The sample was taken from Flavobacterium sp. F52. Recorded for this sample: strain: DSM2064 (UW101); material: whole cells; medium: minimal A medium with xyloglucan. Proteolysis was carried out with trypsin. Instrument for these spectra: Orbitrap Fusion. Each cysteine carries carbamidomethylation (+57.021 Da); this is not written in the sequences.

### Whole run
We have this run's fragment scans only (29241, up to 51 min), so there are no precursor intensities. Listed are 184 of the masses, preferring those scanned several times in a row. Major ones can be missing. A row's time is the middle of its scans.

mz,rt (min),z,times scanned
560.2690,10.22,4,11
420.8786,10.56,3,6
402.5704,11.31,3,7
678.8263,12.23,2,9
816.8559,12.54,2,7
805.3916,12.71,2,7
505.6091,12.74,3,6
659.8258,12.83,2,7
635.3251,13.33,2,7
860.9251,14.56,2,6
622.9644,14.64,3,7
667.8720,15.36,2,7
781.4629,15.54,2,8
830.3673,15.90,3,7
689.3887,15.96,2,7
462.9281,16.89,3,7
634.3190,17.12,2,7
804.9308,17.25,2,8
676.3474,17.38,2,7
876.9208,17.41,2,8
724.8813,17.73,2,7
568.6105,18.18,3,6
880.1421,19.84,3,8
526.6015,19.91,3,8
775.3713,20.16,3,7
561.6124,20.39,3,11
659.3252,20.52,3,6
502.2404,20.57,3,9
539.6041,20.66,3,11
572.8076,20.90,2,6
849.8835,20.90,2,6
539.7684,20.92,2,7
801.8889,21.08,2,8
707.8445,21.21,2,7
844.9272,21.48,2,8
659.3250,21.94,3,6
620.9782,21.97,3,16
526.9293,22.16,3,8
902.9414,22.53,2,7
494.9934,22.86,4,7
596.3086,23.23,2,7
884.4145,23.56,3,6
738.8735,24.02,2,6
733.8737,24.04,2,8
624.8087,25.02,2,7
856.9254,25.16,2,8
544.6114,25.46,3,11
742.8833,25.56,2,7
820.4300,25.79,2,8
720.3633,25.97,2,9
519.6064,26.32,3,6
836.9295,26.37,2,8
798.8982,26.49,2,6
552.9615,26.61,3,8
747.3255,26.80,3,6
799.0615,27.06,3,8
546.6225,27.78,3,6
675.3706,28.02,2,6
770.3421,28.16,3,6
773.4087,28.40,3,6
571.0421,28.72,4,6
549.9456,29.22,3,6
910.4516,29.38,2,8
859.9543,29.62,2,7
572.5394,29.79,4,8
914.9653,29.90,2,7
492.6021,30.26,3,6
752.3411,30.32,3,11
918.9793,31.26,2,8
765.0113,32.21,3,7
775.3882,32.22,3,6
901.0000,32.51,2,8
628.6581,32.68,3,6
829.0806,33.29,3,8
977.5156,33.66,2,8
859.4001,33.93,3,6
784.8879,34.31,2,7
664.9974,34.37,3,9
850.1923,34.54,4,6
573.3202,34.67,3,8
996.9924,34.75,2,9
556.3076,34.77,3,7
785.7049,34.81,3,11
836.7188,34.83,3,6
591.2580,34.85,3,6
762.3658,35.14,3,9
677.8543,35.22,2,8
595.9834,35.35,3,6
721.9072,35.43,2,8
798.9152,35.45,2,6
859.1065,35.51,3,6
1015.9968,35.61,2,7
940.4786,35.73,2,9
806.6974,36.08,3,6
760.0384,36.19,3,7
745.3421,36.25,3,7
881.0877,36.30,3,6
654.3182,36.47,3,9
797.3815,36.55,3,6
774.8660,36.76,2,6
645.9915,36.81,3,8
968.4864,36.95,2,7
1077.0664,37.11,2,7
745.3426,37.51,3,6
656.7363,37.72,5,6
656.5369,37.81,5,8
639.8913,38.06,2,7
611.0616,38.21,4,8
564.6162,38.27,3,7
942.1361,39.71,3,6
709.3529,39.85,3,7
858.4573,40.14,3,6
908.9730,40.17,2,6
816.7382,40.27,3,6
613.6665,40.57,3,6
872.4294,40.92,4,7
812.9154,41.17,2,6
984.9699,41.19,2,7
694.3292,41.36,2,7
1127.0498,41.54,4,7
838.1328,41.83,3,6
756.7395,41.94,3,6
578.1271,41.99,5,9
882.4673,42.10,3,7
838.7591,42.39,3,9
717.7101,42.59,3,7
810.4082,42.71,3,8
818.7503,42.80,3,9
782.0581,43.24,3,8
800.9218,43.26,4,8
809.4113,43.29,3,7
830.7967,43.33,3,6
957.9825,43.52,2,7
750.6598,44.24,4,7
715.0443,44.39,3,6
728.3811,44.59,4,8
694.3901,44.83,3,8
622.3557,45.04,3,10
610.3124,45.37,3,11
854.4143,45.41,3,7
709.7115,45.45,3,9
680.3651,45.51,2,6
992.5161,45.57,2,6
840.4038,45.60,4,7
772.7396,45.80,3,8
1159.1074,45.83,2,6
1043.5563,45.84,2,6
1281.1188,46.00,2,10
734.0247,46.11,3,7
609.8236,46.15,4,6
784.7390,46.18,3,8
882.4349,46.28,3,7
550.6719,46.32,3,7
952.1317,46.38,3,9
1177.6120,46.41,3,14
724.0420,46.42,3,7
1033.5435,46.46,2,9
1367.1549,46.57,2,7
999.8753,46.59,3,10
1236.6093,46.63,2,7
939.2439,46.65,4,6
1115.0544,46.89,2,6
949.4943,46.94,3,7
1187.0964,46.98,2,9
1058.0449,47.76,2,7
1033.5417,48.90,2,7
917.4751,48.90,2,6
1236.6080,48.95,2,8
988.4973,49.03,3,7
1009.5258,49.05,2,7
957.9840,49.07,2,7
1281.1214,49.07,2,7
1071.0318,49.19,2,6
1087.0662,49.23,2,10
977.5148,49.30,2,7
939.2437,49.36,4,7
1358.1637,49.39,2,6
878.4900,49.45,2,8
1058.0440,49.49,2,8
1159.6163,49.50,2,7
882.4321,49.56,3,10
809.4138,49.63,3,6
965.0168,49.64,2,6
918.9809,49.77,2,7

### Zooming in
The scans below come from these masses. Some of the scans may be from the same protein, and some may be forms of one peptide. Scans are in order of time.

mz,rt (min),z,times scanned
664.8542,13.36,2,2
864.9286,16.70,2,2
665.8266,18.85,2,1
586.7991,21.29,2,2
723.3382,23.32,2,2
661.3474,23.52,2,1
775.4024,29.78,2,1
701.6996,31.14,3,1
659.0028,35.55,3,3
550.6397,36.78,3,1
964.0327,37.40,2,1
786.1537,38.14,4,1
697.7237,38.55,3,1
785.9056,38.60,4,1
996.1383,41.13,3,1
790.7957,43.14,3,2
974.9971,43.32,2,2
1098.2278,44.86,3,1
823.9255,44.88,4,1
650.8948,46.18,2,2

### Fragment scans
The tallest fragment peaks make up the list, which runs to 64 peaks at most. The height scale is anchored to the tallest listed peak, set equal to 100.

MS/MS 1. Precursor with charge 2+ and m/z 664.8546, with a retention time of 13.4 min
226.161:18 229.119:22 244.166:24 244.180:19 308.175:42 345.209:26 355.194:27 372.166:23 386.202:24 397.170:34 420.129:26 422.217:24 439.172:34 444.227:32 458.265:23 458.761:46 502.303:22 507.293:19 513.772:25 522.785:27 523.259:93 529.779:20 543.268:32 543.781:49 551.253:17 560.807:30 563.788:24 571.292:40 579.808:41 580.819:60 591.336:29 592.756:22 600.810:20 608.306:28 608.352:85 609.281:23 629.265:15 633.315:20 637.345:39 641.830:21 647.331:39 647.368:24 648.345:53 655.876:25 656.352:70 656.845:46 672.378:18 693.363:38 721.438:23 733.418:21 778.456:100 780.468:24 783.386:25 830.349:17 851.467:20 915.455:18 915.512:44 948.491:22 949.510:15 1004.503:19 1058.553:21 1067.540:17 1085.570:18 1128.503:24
Leading candidate: GLNEHGIINHPK
Certainty: secure, 99%
Fragment annotation: y7+ at 778.456 | a5+ at 523.259 | y5+ at 608.352 | precursor-NH3++ at 656.352 | y8+ at 915.512 | y10++ at 579.808 | y10-NH3++ at 571.292 | b4-NH3+ at 397.170 | b10++ at 543.268 | y5-NH3+ at 591.336 | y9++ at 522.785 | y9-H2O++ at 513.772 | y2+ at 244.166 | y8++ at 458.265 | y6+ at 721.438 | b9+ at 948.491 | b10+ at 1085.570 | b5+ at 551.253 | b10-H2O+ at 1067.540

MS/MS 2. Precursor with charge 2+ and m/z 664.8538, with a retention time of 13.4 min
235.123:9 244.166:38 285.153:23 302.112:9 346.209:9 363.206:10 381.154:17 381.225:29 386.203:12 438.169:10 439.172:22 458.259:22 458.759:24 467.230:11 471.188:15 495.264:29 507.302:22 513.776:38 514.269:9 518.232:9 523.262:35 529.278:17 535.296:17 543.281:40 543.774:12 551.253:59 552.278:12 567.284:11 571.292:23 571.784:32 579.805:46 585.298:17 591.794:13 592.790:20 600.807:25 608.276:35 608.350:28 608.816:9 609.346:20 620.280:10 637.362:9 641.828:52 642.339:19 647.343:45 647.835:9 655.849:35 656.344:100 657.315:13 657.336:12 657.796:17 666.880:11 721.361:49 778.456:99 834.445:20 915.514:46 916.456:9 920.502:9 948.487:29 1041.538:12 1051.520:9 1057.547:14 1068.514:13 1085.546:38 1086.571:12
Same precursor as scan 1 and at about the same time. The peaks in common include scan 1's b10+, b10++, y2+, y5+, y7+, y8+, y8++ and y10++.
Leading candidate: GLNEHGIINHPK
Certainty: secure, 99%
Fragment annotation: precursor-NH3++ at 656.344 | y7+ at 778.456 | b5+ at 551.253 | b7+ at 721.361 | y8+ at 915.514 | y10++ at 579.805 | b10++ at 543.281 | y2+ at 244.166 | b10+ at 1085.546 | y9-H2O++ at 513.776 | b6+ at 608.276 | a5+ at 523.262 | precursor-H2O++ at 655.849 | b9+ at 948.487 | y3+ at 381.225 | y4+ at 495.264 | y5+ at 608.350 | y8++ iso1 at 458.759 | b3+ at 285.153 | y10-NH3++ at 571.292 | y8++ at 458.259 | b8+ at 834.445 | int. NEH at 381.154 | a10+ at 1057.547 | b11++ at 591.794 | b10-NH3+ at 1068.514 | int. NEHG at 438.169 | y9-NH3++ at 514.269

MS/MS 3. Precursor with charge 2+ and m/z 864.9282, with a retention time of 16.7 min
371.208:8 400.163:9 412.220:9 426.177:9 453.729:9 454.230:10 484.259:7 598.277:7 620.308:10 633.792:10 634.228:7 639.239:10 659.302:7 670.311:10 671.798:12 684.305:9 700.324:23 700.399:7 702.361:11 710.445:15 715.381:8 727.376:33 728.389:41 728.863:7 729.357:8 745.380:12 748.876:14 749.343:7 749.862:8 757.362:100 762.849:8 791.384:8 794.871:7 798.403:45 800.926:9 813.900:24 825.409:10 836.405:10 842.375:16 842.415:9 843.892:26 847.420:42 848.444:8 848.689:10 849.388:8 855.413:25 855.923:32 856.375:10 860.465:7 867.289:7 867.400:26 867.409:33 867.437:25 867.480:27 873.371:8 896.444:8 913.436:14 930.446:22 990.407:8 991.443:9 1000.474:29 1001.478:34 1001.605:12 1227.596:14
Leading candidate: no reliable match
Some peaks fit a peptide that may have been co-isolated: TIGGTANLSDAPPRDDK/2 at m/z 864.43, with y6+ at 727.376 | b8+ at 728.389 | y8+ at 913.436 | b10+ at 930.446 | y9+ at 1000.474 | y11+ at 1227.596

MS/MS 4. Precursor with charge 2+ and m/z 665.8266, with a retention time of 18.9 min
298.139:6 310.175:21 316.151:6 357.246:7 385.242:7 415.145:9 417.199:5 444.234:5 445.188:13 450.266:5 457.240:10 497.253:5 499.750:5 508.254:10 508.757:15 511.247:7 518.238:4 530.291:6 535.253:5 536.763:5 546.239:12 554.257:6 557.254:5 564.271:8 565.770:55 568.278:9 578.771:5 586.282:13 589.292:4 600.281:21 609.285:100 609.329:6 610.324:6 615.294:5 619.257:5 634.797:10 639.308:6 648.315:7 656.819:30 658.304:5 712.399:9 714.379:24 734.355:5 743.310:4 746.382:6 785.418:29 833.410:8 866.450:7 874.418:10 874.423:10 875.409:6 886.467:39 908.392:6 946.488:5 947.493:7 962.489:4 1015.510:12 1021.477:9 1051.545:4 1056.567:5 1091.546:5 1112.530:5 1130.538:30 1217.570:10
Leading candidate: LSDETAKEFYK
Certainty: secure, 99%
Fragment annotation: y10++ at 609.285 | y9++ at 565.770 | y7+ at 886.467 | y9+ at 1130.538 | precursor-H2O++ at 656.819 | y6+ at 785.418 | y5+ at 714.379 | y2+ at 310.175 | y10-H2O++ at 600.281 | b4+ at 445.188 | y4+ at 586.282 | b5+ at 546.239 | y8+ at 1015.510 | y10+ at 1217.570 | y8++ at 508.254 | y3+ at 457.240 | b8+ at 874.418 | y4-H2O+ at 568.278 | b9+ at 1021.477 | b9++ at 511.247 | b3+ at 316.151 | b3-H2O+ at 298.139 | y9-NH3++ at 557.254 | a4+ at 417.199 | y8-NH3++ at 499.750 | y9-H2O+ at 1112.530

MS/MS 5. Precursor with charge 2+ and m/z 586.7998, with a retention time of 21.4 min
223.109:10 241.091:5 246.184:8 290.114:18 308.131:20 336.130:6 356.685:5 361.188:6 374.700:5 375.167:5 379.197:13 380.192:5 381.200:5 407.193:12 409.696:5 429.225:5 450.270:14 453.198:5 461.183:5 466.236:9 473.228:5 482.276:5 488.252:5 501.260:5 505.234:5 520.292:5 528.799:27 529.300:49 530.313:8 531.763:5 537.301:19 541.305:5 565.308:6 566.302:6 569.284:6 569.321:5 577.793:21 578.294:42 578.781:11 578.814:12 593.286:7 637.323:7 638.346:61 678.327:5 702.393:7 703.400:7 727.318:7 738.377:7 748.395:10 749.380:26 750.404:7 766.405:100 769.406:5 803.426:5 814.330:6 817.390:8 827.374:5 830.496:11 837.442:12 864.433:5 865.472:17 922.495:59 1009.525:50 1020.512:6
Leading candidate: YSGVQTSGFVK
Certainty: secure, 99%
Fragment annotation: y7+ at 766.405 | y6+ at 638.346 | y9+ at 922.495 | y10+ at 1009.525 | y7-NH3+ at 749.380 | precursor-H2O++ at 577.793 | y5+ at 537.301 | b3-H2O+ at 290.114 | y8+ at 865.472 | y4+ at 450.270 | a4+ at 379.197 | b4+ at 407.193 | a2+ at 223.109 | y7-H2O+ at 748.395 | y2+ at 246.184 | y7-H2O++ at 374.700

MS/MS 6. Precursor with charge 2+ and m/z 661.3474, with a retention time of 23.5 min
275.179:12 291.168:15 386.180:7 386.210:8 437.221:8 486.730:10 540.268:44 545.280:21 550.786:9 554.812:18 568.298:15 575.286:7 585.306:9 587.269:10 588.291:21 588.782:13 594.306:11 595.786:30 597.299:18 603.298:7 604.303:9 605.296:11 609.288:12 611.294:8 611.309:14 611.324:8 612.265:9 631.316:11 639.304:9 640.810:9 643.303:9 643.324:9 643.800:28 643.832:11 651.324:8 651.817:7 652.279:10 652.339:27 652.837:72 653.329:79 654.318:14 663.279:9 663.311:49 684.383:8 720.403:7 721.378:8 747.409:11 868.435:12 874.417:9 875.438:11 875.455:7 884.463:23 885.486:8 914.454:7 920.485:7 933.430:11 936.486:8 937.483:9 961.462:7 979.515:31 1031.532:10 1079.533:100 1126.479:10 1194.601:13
Leading candidate: KGAETFLHFGSK
Certainty: secure, 99%
Fragment annotation: precursor-NH3++ at 652.837 | precursor-H2O++ at 652.339 | b8+ at 884.463 | b11++ at 588.291 | y11++ at 597.299 | y3+ at 291.168 | y11-NH3++ at 588.782 | b7+ at 747.409 | b9+ at 1031.532 | y8+ iso1 at 937.483 | y8+ at 936.486 | b4+ at 386.210 | y5+ at 575.286

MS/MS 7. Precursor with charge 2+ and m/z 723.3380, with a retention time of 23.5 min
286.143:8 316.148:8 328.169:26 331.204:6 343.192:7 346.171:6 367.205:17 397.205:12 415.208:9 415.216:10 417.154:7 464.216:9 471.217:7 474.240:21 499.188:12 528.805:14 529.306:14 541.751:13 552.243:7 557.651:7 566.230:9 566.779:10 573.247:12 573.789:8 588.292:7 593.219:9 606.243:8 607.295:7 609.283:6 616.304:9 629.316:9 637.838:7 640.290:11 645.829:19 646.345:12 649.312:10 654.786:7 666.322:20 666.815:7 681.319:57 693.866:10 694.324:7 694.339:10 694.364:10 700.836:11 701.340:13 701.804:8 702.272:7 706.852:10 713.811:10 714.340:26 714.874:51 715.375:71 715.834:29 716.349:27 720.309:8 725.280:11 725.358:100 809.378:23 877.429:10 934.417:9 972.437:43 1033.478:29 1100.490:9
Leading candidate: MTLQYQGEQYGK
Certainty: probable, 90%
Fragment annotation: y6+ at 681.319 | y8+ at 972.437 | precursor-H2O++ at 714.340 | b3-H2O+ at 328.169 | y7+ at 809.378 | b4+ at 474.240 | y9-H2O++ at 541.751 | y11-NH3++ at 649.312 | y9+ at 1100.490 | y10++ at 607.295

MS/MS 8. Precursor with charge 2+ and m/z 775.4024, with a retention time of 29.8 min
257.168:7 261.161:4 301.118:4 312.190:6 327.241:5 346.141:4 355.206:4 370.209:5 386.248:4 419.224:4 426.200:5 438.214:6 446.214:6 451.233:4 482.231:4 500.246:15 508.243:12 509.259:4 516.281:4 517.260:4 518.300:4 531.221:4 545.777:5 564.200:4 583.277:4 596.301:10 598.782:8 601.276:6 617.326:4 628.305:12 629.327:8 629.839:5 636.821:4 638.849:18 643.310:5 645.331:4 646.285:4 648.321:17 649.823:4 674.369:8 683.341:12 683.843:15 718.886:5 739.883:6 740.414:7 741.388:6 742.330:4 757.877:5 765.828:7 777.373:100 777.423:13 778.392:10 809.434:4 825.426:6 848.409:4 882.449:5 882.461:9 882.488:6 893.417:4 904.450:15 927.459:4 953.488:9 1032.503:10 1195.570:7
Leading candidate: ALAVYQYIQHESK
Certainty: secure, 99%
Fragment annotation: y11++ iso1 at 683.843 | y7+ at 904.450 | y4+ at 500.246 | y8-NH3++ at 508.243 | y11++ at 683.341 | y5+ at 628.305 | y8+ at 1032.503 | b6-NH3+ at 629.327 | y9+ at 1195.570 | y6+ at 741.388 | y12++ at 739.883 | b5+ at 518.300 | y4-H2O+ at 482.231 | b11-H2O++ at 649.823

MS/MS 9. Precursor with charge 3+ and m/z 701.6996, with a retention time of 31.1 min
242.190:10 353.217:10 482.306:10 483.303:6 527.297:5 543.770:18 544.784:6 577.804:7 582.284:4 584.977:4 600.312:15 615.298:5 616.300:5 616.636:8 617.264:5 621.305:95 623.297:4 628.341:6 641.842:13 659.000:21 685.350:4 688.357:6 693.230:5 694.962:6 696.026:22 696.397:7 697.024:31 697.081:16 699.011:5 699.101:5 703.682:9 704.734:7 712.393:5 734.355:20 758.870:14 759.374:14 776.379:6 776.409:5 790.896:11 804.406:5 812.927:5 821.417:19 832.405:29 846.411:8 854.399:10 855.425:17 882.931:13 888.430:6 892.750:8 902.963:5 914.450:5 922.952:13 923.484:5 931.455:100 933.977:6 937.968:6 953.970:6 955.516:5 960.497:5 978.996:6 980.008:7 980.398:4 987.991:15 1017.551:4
Leading candidate: KLPTFTSEIHQSLSNCLK
Certainty: secure, 99%
Fragment annotation: y16++ at 931.455 | y5+ at 621.305 | y14++ at 832.405 | precursor-NH3+++ at 696.026 | y17+++ at 659.000 | y7+ at 821.417 | y9++ at 543.770 | y17++ at 987.991 | y10++ at 600.312 | y13++ iso1 at 759.374 | y13++ at 758.870 | y16-NH3++ at 922.952 | b11++ at 641.842 | y15++ at 882.931 | b2+ at 242.190 | b10++ at 577.804 | b17++ at 978.996 | b14-H2O++ at 776.409 | b12++ at 685.350 | b9+ at 1017.551

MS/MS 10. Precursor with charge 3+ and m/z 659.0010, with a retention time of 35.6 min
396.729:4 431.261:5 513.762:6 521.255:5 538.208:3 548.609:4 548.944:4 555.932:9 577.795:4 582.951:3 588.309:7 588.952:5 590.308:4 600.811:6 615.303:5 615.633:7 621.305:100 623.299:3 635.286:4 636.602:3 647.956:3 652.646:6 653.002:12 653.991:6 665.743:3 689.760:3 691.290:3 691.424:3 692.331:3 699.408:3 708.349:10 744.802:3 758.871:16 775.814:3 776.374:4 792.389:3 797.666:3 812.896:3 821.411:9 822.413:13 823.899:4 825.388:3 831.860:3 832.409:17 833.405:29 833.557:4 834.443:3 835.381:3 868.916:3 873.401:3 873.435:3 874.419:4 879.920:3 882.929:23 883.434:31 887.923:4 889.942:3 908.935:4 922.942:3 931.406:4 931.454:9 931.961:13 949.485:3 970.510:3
Relative to scan 9, this peptide measures about 128.10 Da lighter. The peaks in common include scan 9's y5+, y7+, y13++, y14++, y15++ and y16++. Shifted by that mass, divided by the ion's charge: scan 9's b10++ to 513.762 (b9++ here), b11++ to 577.795 (b10++ here).
Leading candidate: LPTFTSEIHQSLSNCLK
Certainty: secure, 99%
Fragment annotation: y5+ at 621.305 | y15++ iso1 at 883.434 | y15++ at 882.929 | y14++ at 832.409 | y13++ at 758.871 | y16++ iso1 at 931.961 | precursor-H2O+++ at 653.002 | y12++ at 708.349 | y7+ at 821.411 | y16++ at 931.454 | b9++ at 513.762 | y15+++ at 588.952 | y14-NH3++ at 823.899 | b7+ at 776.374 | b10++ at 577.795 | y15-NH3++ at 874.419 | y8+ at 949.485 | y16-NH3++ at 922.942

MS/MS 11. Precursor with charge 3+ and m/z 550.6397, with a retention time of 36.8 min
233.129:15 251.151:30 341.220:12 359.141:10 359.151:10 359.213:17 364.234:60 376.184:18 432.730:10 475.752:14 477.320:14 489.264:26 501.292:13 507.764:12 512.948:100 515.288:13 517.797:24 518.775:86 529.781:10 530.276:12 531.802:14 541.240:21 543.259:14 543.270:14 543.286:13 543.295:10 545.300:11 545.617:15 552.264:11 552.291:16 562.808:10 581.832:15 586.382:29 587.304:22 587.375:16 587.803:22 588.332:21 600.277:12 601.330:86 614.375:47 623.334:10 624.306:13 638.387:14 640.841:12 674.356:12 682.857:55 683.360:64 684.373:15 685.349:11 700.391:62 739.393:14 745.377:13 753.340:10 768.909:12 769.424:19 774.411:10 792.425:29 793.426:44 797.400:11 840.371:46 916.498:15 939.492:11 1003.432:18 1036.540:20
Leading candidate: LHLIHPFGFVINDK
Certainty: secure, 99%
Fragment annotation: y13+++ at 512.948 | y9++ at 518.775 | y12++ at 700.391 | b3+ at 364.234 | b5+ at 614.375 | b2+ at 251.151 | y7+ at 792.425 | a5+ at 586.382 | y4+ at 489.264 | y10++ iso1 at 587.803 | y10++ at 587.304 | y5+ at 588.332 | y9+ at 1036.540 | y3+ at 376.184 | b4+ at 477.320 | b9++ at 531.802 | int. HLIH at 501.292 | y13++ at 768.909 | y8+ at 939.492 | y7-H2O+ at 774.411 | y3-NH3+ at 359.151

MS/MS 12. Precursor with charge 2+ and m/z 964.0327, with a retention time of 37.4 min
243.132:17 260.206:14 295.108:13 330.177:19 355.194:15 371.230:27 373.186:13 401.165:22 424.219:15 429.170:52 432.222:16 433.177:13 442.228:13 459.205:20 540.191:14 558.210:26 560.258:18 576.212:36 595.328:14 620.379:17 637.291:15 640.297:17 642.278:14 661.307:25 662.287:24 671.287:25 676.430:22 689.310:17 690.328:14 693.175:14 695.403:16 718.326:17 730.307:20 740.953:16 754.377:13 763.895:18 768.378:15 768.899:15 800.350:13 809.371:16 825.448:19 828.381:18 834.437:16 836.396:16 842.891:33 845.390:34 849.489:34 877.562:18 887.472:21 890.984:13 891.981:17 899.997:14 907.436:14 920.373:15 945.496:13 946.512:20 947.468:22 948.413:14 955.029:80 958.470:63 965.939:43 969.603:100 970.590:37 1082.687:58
Leading candidate: ETSEEIGVLPEKIEIIK
Certainty: probable, 90%
Fragment annotation: y8+ at 969.603 | precursor-H2O++ at 955.029 | b9+ at 958.470 | y9+ at 1082.687 | b5+ at 576.212 | b8+ at 845.390 | int. EKI at 371.230 | b5-H2O+ at 558.210 | b6-H2O+ at 671.287 | a6+ at 661.307 | y12++ at 676.430 | int. SEEI at 459.205 | b15-H2O++ at 825.448 | b6+ at 689.310 | y13++ at 740.953 | b15++ at 834.437 | b14-H2O++ at 768.899 | b16++ at 890.984

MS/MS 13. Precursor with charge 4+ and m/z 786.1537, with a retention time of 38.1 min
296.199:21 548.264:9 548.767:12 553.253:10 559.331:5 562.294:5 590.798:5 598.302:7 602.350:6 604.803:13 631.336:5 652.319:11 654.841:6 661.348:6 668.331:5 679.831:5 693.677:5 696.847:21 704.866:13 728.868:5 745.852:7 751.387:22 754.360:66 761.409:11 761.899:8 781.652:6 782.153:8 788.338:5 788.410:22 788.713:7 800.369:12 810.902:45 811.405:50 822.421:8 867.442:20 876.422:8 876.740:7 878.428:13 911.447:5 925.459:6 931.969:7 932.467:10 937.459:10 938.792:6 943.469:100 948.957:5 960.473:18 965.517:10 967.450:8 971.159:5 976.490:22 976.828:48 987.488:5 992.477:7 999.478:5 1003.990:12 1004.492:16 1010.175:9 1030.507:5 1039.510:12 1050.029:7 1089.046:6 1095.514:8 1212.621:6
Leading candidate: LTVPGNHFVVASGELIN[Deamidated]GQEVFSADHFKK
Certainty: probable, 90%
Fragment annotation: y26+++ at 943.469 | y13++ at 754.360 | y14++ iso1 at 811.405 | y27+++ iso1 at 976.828 | y14++ at 810.902 | y27+++ at 976.490 | b3-H2O+ at 296.199 | y12++ at 696.847 | y15++ at 867.442 | y17++ at 960.473 | y18++ iso1 at 1004.492 | b14++ at 704.866 | y18++ at 1003.990 | y19++ at 1039.510 | b15++ at 761.409 | int. PGNHFV at 652.319 | int. PGNHF at 553.253 | y16++ iso1 at 932.467 | b9+ at 965.517 | y28+++ at 1010.175 | y13-NH3++ at 745.852 | y16++ at 931.969 | y20++ at 1089.046 | precursor-H2O++++ at 781.652 | y4+ at 559.331 | y19-H2O++ at 1030.507 | y11++ at 668.331 | b13-H2O++ at 631.336

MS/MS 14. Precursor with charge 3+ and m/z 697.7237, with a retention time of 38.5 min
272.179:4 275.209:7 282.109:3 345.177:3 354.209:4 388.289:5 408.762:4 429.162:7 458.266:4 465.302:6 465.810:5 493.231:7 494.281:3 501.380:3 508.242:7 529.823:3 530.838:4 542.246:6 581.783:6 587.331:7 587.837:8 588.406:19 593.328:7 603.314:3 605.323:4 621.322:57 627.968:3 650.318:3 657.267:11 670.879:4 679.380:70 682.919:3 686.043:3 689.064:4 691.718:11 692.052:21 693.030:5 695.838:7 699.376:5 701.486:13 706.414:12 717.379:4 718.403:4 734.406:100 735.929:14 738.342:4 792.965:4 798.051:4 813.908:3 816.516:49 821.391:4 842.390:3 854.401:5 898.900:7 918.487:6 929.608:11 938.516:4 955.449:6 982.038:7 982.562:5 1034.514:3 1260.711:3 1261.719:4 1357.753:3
Leading candidate: KSEYIIPSDELDLSLLKK
Certainty: secure, 99%
Fragment annotation: b6+ at 734.406 | y12++ at 679.380 | b5+ at 621.322 | y7+ at 816.516 | precursor-NH3+++ at 692.052 | y5+ at 588.406 | y13++ at 735.929 | y6+ at 701.486 | a6+ at 706.414 | precursor-H2O+++ at 691.718 | y8+ at 929.608 | int. PSDELD at 657.267 | y10++ iso1 at 587.837 | b12++ at 695.838 | b4+ at 508.242 | int. PSDE at 429.162 | int. SEYI at 493.231 | a5+ at 593.328 | y17++ at 982.038 | y10++ at 587.331 | y2+ at 275.209 | y8++ at 465.302 | b10++ at 581.783 | int. PSDEL at 542.246 | b8+ at 918.487 | y3+ at 388.289 | y7++ at 408.762 | y12-NH3++ at 670.879 | y11+ iso1 at 1261.719 | b6-NH3+ at 717.379 | y16++ at 938.516 | b3+ at 345.177 | y12+ at 1357.753 | y9++ at 529.823 | b5-H2O+ at 603.314 | y4+ at 501.380 | y11+ at 1260.711

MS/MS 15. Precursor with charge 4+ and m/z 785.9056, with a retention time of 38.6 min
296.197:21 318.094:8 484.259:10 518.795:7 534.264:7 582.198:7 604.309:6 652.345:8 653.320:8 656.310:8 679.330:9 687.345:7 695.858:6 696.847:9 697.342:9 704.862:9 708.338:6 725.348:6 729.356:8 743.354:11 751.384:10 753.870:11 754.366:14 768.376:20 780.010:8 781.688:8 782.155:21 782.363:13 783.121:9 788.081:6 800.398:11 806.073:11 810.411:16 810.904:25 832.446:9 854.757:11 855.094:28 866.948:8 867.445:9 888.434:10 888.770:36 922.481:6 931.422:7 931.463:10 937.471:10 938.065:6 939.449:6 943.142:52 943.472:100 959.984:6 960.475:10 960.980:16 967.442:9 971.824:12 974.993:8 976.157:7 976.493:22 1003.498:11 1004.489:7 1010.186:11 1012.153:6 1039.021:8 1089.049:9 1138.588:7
Compared with scan 13, the neutral mass is about 0.99 Da lighter. Shared peaks include scan 13's b14++ and y12++. Moved by the same mass, divided by the ion's charge: that scan's y13++ to 753.870, y14++ to 810.411, y15++ to 866.948, y16++ to 931.463, y17++ to 959.984.
Leading candidate: LTVPGNHFVVASGELINGQEVFSADHFKK
Certainty: probable, 90%
Fragment annotation: y26+++ iso1 at 943.472 | y26+++ at 943.142 | y27+++ iso1 at 976.493 | b3-H2O+ at 296.197 | y14++ at 810.411 | y13++ iso1 at 754.366 | y13++ at 753.870 | y18++ at 1003.498 | y16++ at 931.463 | b14++ at 704.862 | y15++ iso1 at 867.445 | y12++ at 696.847 | y15++ at 866.948 | y19++ at 1039.021 | y27+++ at 976.157 | y17++ at 959.984 | b14-H2O++ at 695.858 | y10++ at 604.309

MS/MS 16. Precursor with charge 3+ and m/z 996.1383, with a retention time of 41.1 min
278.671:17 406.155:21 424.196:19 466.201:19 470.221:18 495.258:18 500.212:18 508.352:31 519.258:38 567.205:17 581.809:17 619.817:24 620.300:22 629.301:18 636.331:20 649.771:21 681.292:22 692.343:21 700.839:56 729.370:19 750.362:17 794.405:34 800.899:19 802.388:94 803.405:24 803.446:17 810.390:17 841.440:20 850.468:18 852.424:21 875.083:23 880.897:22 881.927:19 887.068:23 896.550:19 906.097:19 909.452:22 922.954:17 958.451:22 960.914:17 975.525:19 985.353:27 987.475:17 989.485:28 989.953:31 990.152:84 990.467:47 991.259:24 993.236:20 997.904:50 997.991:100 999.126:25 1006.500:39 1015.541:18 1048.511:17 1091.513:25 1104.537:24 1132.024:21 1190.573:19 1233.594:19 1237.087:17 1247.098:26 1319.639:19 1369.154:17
Leading candidate: HNVDTNVGNAGFGFGVAHWLNFSAANNR
Certainty: uncertain, 60%
Fragment annotation: y12++ at 700.839 | precursor-NH3+++ at 990.467 | y9+ at 1006.500 | y9-NH3+ at 989.485 | b6+ at 681.292 | y15++ at 852.424 | b4+ at 466.201

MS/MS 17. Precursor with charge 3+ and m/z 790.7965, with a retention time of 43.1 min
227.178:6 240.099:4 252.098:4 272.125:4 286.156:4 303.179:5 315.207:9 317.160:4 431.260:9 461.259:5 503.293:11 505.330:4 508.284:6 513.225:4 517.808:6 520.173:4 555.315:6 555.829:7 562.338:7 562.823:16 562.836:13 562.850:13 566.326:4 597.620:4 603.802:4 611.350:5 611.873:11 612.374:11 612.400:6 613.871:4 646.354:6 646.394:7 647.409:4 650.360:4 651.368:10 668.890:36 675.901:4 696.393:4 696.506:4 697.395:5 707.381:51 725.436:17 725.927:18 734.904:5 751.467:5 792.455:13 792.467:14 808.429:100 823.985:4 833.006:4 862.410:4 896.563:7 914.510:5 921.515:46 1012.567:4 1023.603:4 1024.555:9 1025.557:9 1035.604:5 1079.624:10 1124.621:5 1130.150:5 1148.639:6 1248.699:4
Leading candidate: IVVSKPGTLLDVNLLTGFSIQR
Certainty: probable, 90%
Fragment annotation: y7+ at 808.429 | y6+ at 707.381 | y8+ at 921.515 | b13++ at 668.890 | b14++ at 725.436 | b12++ iso1 at 612.374 | y4+ at 503.293 | b12++ at 611.873 | y20++ at 1079.624 | b11++ at 562.338 | y10+ at 1148.639 | y9++ at 517.808 | y2+ at 303.179 | y8++ at 461.259 | y5+ at 650.360 | b16-NH3++ at 823.985

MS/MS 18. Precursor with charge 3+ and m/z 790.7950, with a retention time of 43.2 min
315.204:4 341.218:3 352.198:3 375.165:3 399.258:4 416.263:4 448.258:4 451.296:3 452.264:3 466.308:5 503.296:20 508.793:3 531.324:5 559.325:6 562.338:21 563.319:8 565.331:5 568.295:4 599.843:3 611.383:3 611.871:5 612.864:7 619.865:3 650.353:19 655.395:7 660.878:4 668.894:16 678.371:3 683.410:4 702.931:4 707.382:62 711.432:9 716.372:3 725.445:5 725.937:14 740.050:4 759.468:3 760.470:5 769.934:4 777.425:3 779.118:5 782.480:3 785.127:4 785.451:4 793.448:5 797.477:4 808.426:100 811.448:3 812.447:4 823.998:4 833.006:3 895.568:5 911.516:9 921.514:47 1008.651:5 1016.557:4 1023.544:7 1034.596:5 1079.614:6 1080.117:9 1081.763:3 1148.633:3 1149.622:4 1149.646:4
The same precursor as scan 17 and at about the same time. Shared peaks include scan 17's b14++, y4+, y5+, y6+, y7+, y8+, y10+ and y20++.
Leading candidate: IVVSKPGTLLDVNLLTGFSIQR
Certainty: secure, 99%
Fragment annotation: y7+ at 808.426 | y6+ at 707.382 | y8+ at 921.514 | b11++ at 562.338 | y4+ at 503.296 | y5+ at 650.353 | b13++ at 668.894 | y20++ iso1 at 1080.117 | y20++ at 1079.614 | b9+ at 895.568 | b14++ at 725.445 | b12++ at 611.871 | b10+ at 1008.651 | y9+ at 1034.596 | y3+ at 416.263 | y10+ iso1 at 1149.646 | b16-NH3++ at 823.998 | b4+ at 399.258 | int. VSK at 315.204 | precursor-NH3+++ at 785.127 | y8-H2O++ at 452.264 | b8+ at 782.480 | y9-H2O++ at 508.793 | y10+ at 1148.633 | b7++ at 341.218

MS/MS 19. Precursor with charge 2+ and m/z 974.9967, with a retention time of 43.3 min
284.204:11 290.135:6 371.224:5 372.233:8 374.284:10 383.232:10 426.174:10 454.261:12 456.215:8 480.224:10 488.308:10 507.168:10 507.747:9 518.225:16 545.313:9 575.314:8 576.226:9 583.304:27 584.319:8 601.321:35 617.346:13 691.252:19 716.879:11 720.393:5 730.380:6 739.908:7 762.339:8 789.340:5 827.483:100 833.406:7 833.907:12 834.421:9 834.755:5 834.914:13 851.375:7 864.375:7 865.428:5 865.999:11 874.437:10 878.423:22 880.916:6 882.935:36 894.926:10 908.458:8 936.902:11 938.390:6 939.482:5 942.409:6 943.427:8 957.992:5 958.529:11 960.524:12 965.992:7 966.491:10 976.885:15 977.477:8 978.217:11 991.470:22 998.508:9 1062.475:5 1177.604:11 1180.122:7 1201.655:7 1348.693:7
Leading candidate: AIVSTEFENMPIEDILK
Certainty: secure, 99%
Fragment annotation: y7+ at 827.483 | y15++ at 882.935 | b6+ at 601.321 | b6-H2O+ at 583.304 | b9+ at 991.470 | y5+ at 617.346 | y14++ iso1 at 833.907 | b5-H2O+ at 454.261 | y8+ at 958.529 | y15-NH3++ at 874.437 | y4+ at 488.308 | precursor-NH3++ at 966.491 | y14++ at 833.406 | precursor-H2O++ at 965.992 | y11+ at 1348.693 | b7-H2O+ at 730.380 | y16++ at 939.482 | b4+ at 371.224

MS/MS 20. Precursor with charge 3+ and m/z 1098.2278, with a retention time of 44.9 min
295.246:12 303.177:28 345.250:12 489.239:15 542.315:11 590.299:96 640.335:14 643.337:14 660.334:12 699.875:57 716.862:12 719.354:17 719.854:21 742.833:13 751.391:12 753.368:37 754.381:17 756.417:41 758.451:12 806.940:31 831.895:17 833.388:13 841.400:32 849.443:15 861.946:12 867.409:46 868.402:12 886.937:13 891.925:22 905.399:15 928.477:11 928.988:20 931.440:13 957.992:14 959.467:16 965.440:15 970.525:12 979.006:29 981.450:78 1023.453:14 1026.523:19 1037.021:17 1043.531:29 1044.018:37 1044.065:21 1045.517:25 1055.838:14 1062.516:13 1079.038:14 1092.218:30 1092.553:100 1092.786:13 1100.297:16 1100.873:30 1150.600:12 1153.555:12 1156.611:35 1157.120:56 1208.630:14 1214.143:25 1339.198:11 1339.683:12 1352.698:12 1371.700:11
Leading candidate: LLKPGGCLMISDLITQDTELLNNYTWQR
Certainty: secure, 99%
Fragment annotation: precursor-NH3+++ at 1092.553 | y4+ at 590.299 | y7+ at 981.450 | b13++ at 699.875 | b21++ iso1 at 1157.120 | y6+ at 867.409 | b14++ at 756.417 | y5+ at 753.368 | b21++ at 1156.611 | b15++ at 806.940 | precursor-H2O+++ at 1092.218 | b19++ at 1043.531 | b18++ at 979.006 | y2+ at 303.177 | y11++ iso1 at 719.854 | y13-H2O++ at 831.895 | y11++ at 719.354 | b12++ at 643.337 | b9+ at 970.525 | y19-NH3++ at 1153.555 | b17++ at 928.477

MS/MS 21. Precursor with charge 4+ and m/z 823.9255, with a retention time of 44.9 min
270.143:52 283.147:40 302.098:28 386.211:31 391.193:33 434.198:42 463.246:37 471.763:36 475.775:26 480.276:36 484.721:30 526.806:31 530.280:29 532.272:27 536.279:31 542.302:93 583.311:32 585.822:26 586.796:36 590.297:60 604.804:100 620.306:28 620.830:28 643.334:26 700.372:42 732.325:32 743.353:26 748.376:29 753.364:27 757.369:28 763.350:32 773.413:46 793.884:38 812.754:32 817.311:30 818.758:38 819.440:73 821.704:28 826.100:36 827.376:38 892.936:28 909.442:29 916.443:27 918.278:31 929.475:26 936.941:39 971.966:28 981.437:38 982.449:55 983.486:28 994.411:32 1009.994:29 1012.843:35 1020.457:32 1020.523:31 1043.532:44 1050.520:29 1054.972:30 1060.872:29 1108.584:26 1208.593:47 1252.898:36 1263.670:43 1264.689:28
Same neutral mass as scan 20, at another charge and at about the same time. Recurring here: scan 20's b12++, b19++, y4+, y5+ and y7+.
Leading candidate: LLKPGGCLMISDLITQDTELLNNYTWQR
Certainty: probable, 90%
Fragment annotation: b10++ at 542.302 | y4+ at 590.297 | b19++ at 1043.532 | y6++ at 434.198 | y7+ at 981.437 | y5+ at 753.364 | b11++ at 585.822 | b12++ at 643.334
Probable second peptide in the scan: DIIGHILSVTDVPTTAAFLDNMK/3 at m/z 824.43, with b5+ at 536.279 | y5+ at 620.306 | y8+ at 909.442 | y11+ at 1208.593

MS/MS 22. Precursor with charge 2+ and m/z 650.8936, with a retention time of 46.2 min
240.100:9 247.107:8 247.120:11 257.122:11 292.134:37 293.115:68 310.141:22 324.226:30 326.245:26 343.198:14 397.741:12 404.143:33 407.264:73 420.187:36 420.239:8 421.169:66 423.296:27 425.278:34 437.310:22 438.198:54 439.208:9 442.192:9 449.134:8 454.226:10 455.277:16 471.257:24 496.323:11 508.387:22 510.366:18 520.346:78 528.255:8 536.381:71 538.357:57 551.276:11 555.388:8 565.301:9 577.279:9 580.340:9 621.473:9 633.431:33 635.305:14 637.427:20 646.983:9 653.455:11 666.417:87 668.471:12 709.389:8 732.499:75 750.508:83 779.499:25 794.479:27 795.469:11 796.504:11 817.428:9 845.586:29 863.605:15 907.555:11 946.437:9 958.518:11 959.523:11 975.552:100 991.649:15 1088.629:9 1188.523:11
Leading candidate: IVLPLLTIQQY
Certainty: secure, 99%
Fragment annotation: y8+ at 975.552 | int. PLLTIQ at 666.417 | b7+ at 750.508 | b7-H2O+ at 732.499 | b5+ at 536.381 | y2-NH3+ at 293.115 | y3-NH3+ at 421.169 | int. PLLTI at 538.357 | y3+ at 438.198 | y3-H2O+ at 420.187 | int. PLLT at 425.278 | int. LPL at 324.226 | b8-H2O+ at 845.586 | b4+ at 423.296 | b3+ at 326.245 | int. TIQQ at 471.257 | a5+ at 508.387 | y2+ at 310.141 | int. LPLL at 437.310 | b8+ at 863.605 | b9+ at 991.649 | y5-NH3+ at 635.305 | int. TIQ at 343.198 | y8-NH3+ iso1 at 959.523 | y4+ at 551.276 | y8-NH3+ at 958.518 | int. QQ at 257.122 | y9+ at 1088.629

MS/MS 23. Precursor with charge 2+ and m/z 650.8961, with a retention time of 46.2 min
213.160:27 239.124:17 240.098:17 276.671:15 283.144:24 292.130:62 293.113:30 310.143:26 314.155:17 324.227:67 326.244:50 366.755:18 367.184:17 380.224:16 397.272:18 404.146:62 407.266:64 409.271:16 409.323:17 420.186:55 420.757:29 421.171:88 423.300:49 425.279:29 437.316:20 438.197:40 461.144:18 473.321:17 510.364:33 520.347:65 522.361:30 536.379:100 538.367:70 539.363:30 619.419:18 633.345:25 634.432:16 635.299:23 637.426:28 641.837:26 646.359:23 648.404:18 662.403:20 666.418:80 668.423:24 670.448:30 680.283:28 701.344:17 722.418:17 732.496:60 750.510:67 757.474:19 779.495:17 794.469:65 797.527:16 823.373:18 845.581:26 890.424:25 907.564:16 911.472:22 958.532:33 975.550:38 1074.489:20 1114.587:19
The same precursor as scan 22 and at about the same time. The peaks in common include that scan's b3+, b4+, b5+, b7+, y2+, y3+ and y8+.
Leading candidate: IVLPLLTIQQY
Certainty: secure, 99%
Fragment annotation: b5+ at 536.379 | y3-NH3+ at 421.171 | int. PLLTIQ at 666.418 | int. LPL at 324.227 | b7+ at 750.510 | y2-H2O+ at 292.130 | b7-H2O+ at 732.496 | y3-H2O+ at 420.186 | b3+ at 326.244 | b4+ at 423.300 | y3+ at 438.197 | y8+ at 975.550 | y8-NH3+ at 958.532 | y2-NH3+ at 293.113 | int. PLLT at 425.279 | b2+ at 213.160 | y2+ at 310.143 | b8-H2O+ at 845.581 | y5-NH3+ at 635.299

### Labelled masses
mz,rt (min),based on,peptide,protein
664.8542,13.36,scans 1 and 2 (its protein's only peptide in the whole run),GLNEHGIINHPK,Twin-arginine translocation pathway signal protein (A0A444VT22) (rests on one peptide)
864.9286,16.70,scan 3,unknown,-
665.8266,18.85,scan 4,LSDETAKEFYK,-
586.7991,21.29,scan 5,YSGVQTSGFVK,-
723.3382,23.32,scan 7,MTLQYQGEQYGK,Uncharacterized protein (A0ABY0M408)
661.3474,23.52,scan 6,KGAETFLHFGSK,-
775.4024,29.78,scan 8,ALAVYQYIQHESK,-
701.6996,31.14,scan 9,KLPTFTSEIHQSLSNCLK,Uncharacterized protein (A0ABY0M408)
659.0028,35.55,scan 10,LPTFTSEIHQSLSNCLK,Uncharacterized protein (A0ABY0M408)
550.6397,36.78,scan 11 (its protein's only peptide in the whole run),LHLIHPFGFVINDK,trmL (rests on one peptide)
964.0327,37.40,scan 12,ETSEEIGVLPEKIEIIK,-
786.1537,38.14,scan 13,LTVPGNHFVVASGELIN[Deamidated]GQEVFSADHFKK,-
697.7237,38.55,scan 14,KSEYIIPSDELDLSLLKK,-
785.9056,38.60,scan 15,LTVPGNHFVVASGELINGQEVFSADHFKK,-
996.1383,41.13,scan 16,HNVDTNVGNAGFGFGVAHWLNFSAANNR (uncertain),-
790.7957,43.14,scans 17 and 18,IVVSKPGTLLDVNLLTGFSIQR,-
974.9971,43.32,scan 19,AIVSTEFENMPIEDILK,-
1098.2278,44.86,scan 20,LLKPGGCLMISDLITQDTELLNNYTWQR,-
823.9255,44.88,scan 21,LLKPGGCLMISDLITQDTELLNNYTWQR,-
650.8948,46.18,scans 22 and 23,IVLPLLTIQQY,Phosphoenolpyruvate carboxylase (A0ABY0LN10)

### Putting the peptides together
- Scans 7, 9 and 10: 3 peptides of Uncharacterized protein (SAMN02927916_4549, A0ABY0M408, Flavobacterium anhuiense). These scans cover residues 1-12 and 42-59 of its 101 residues.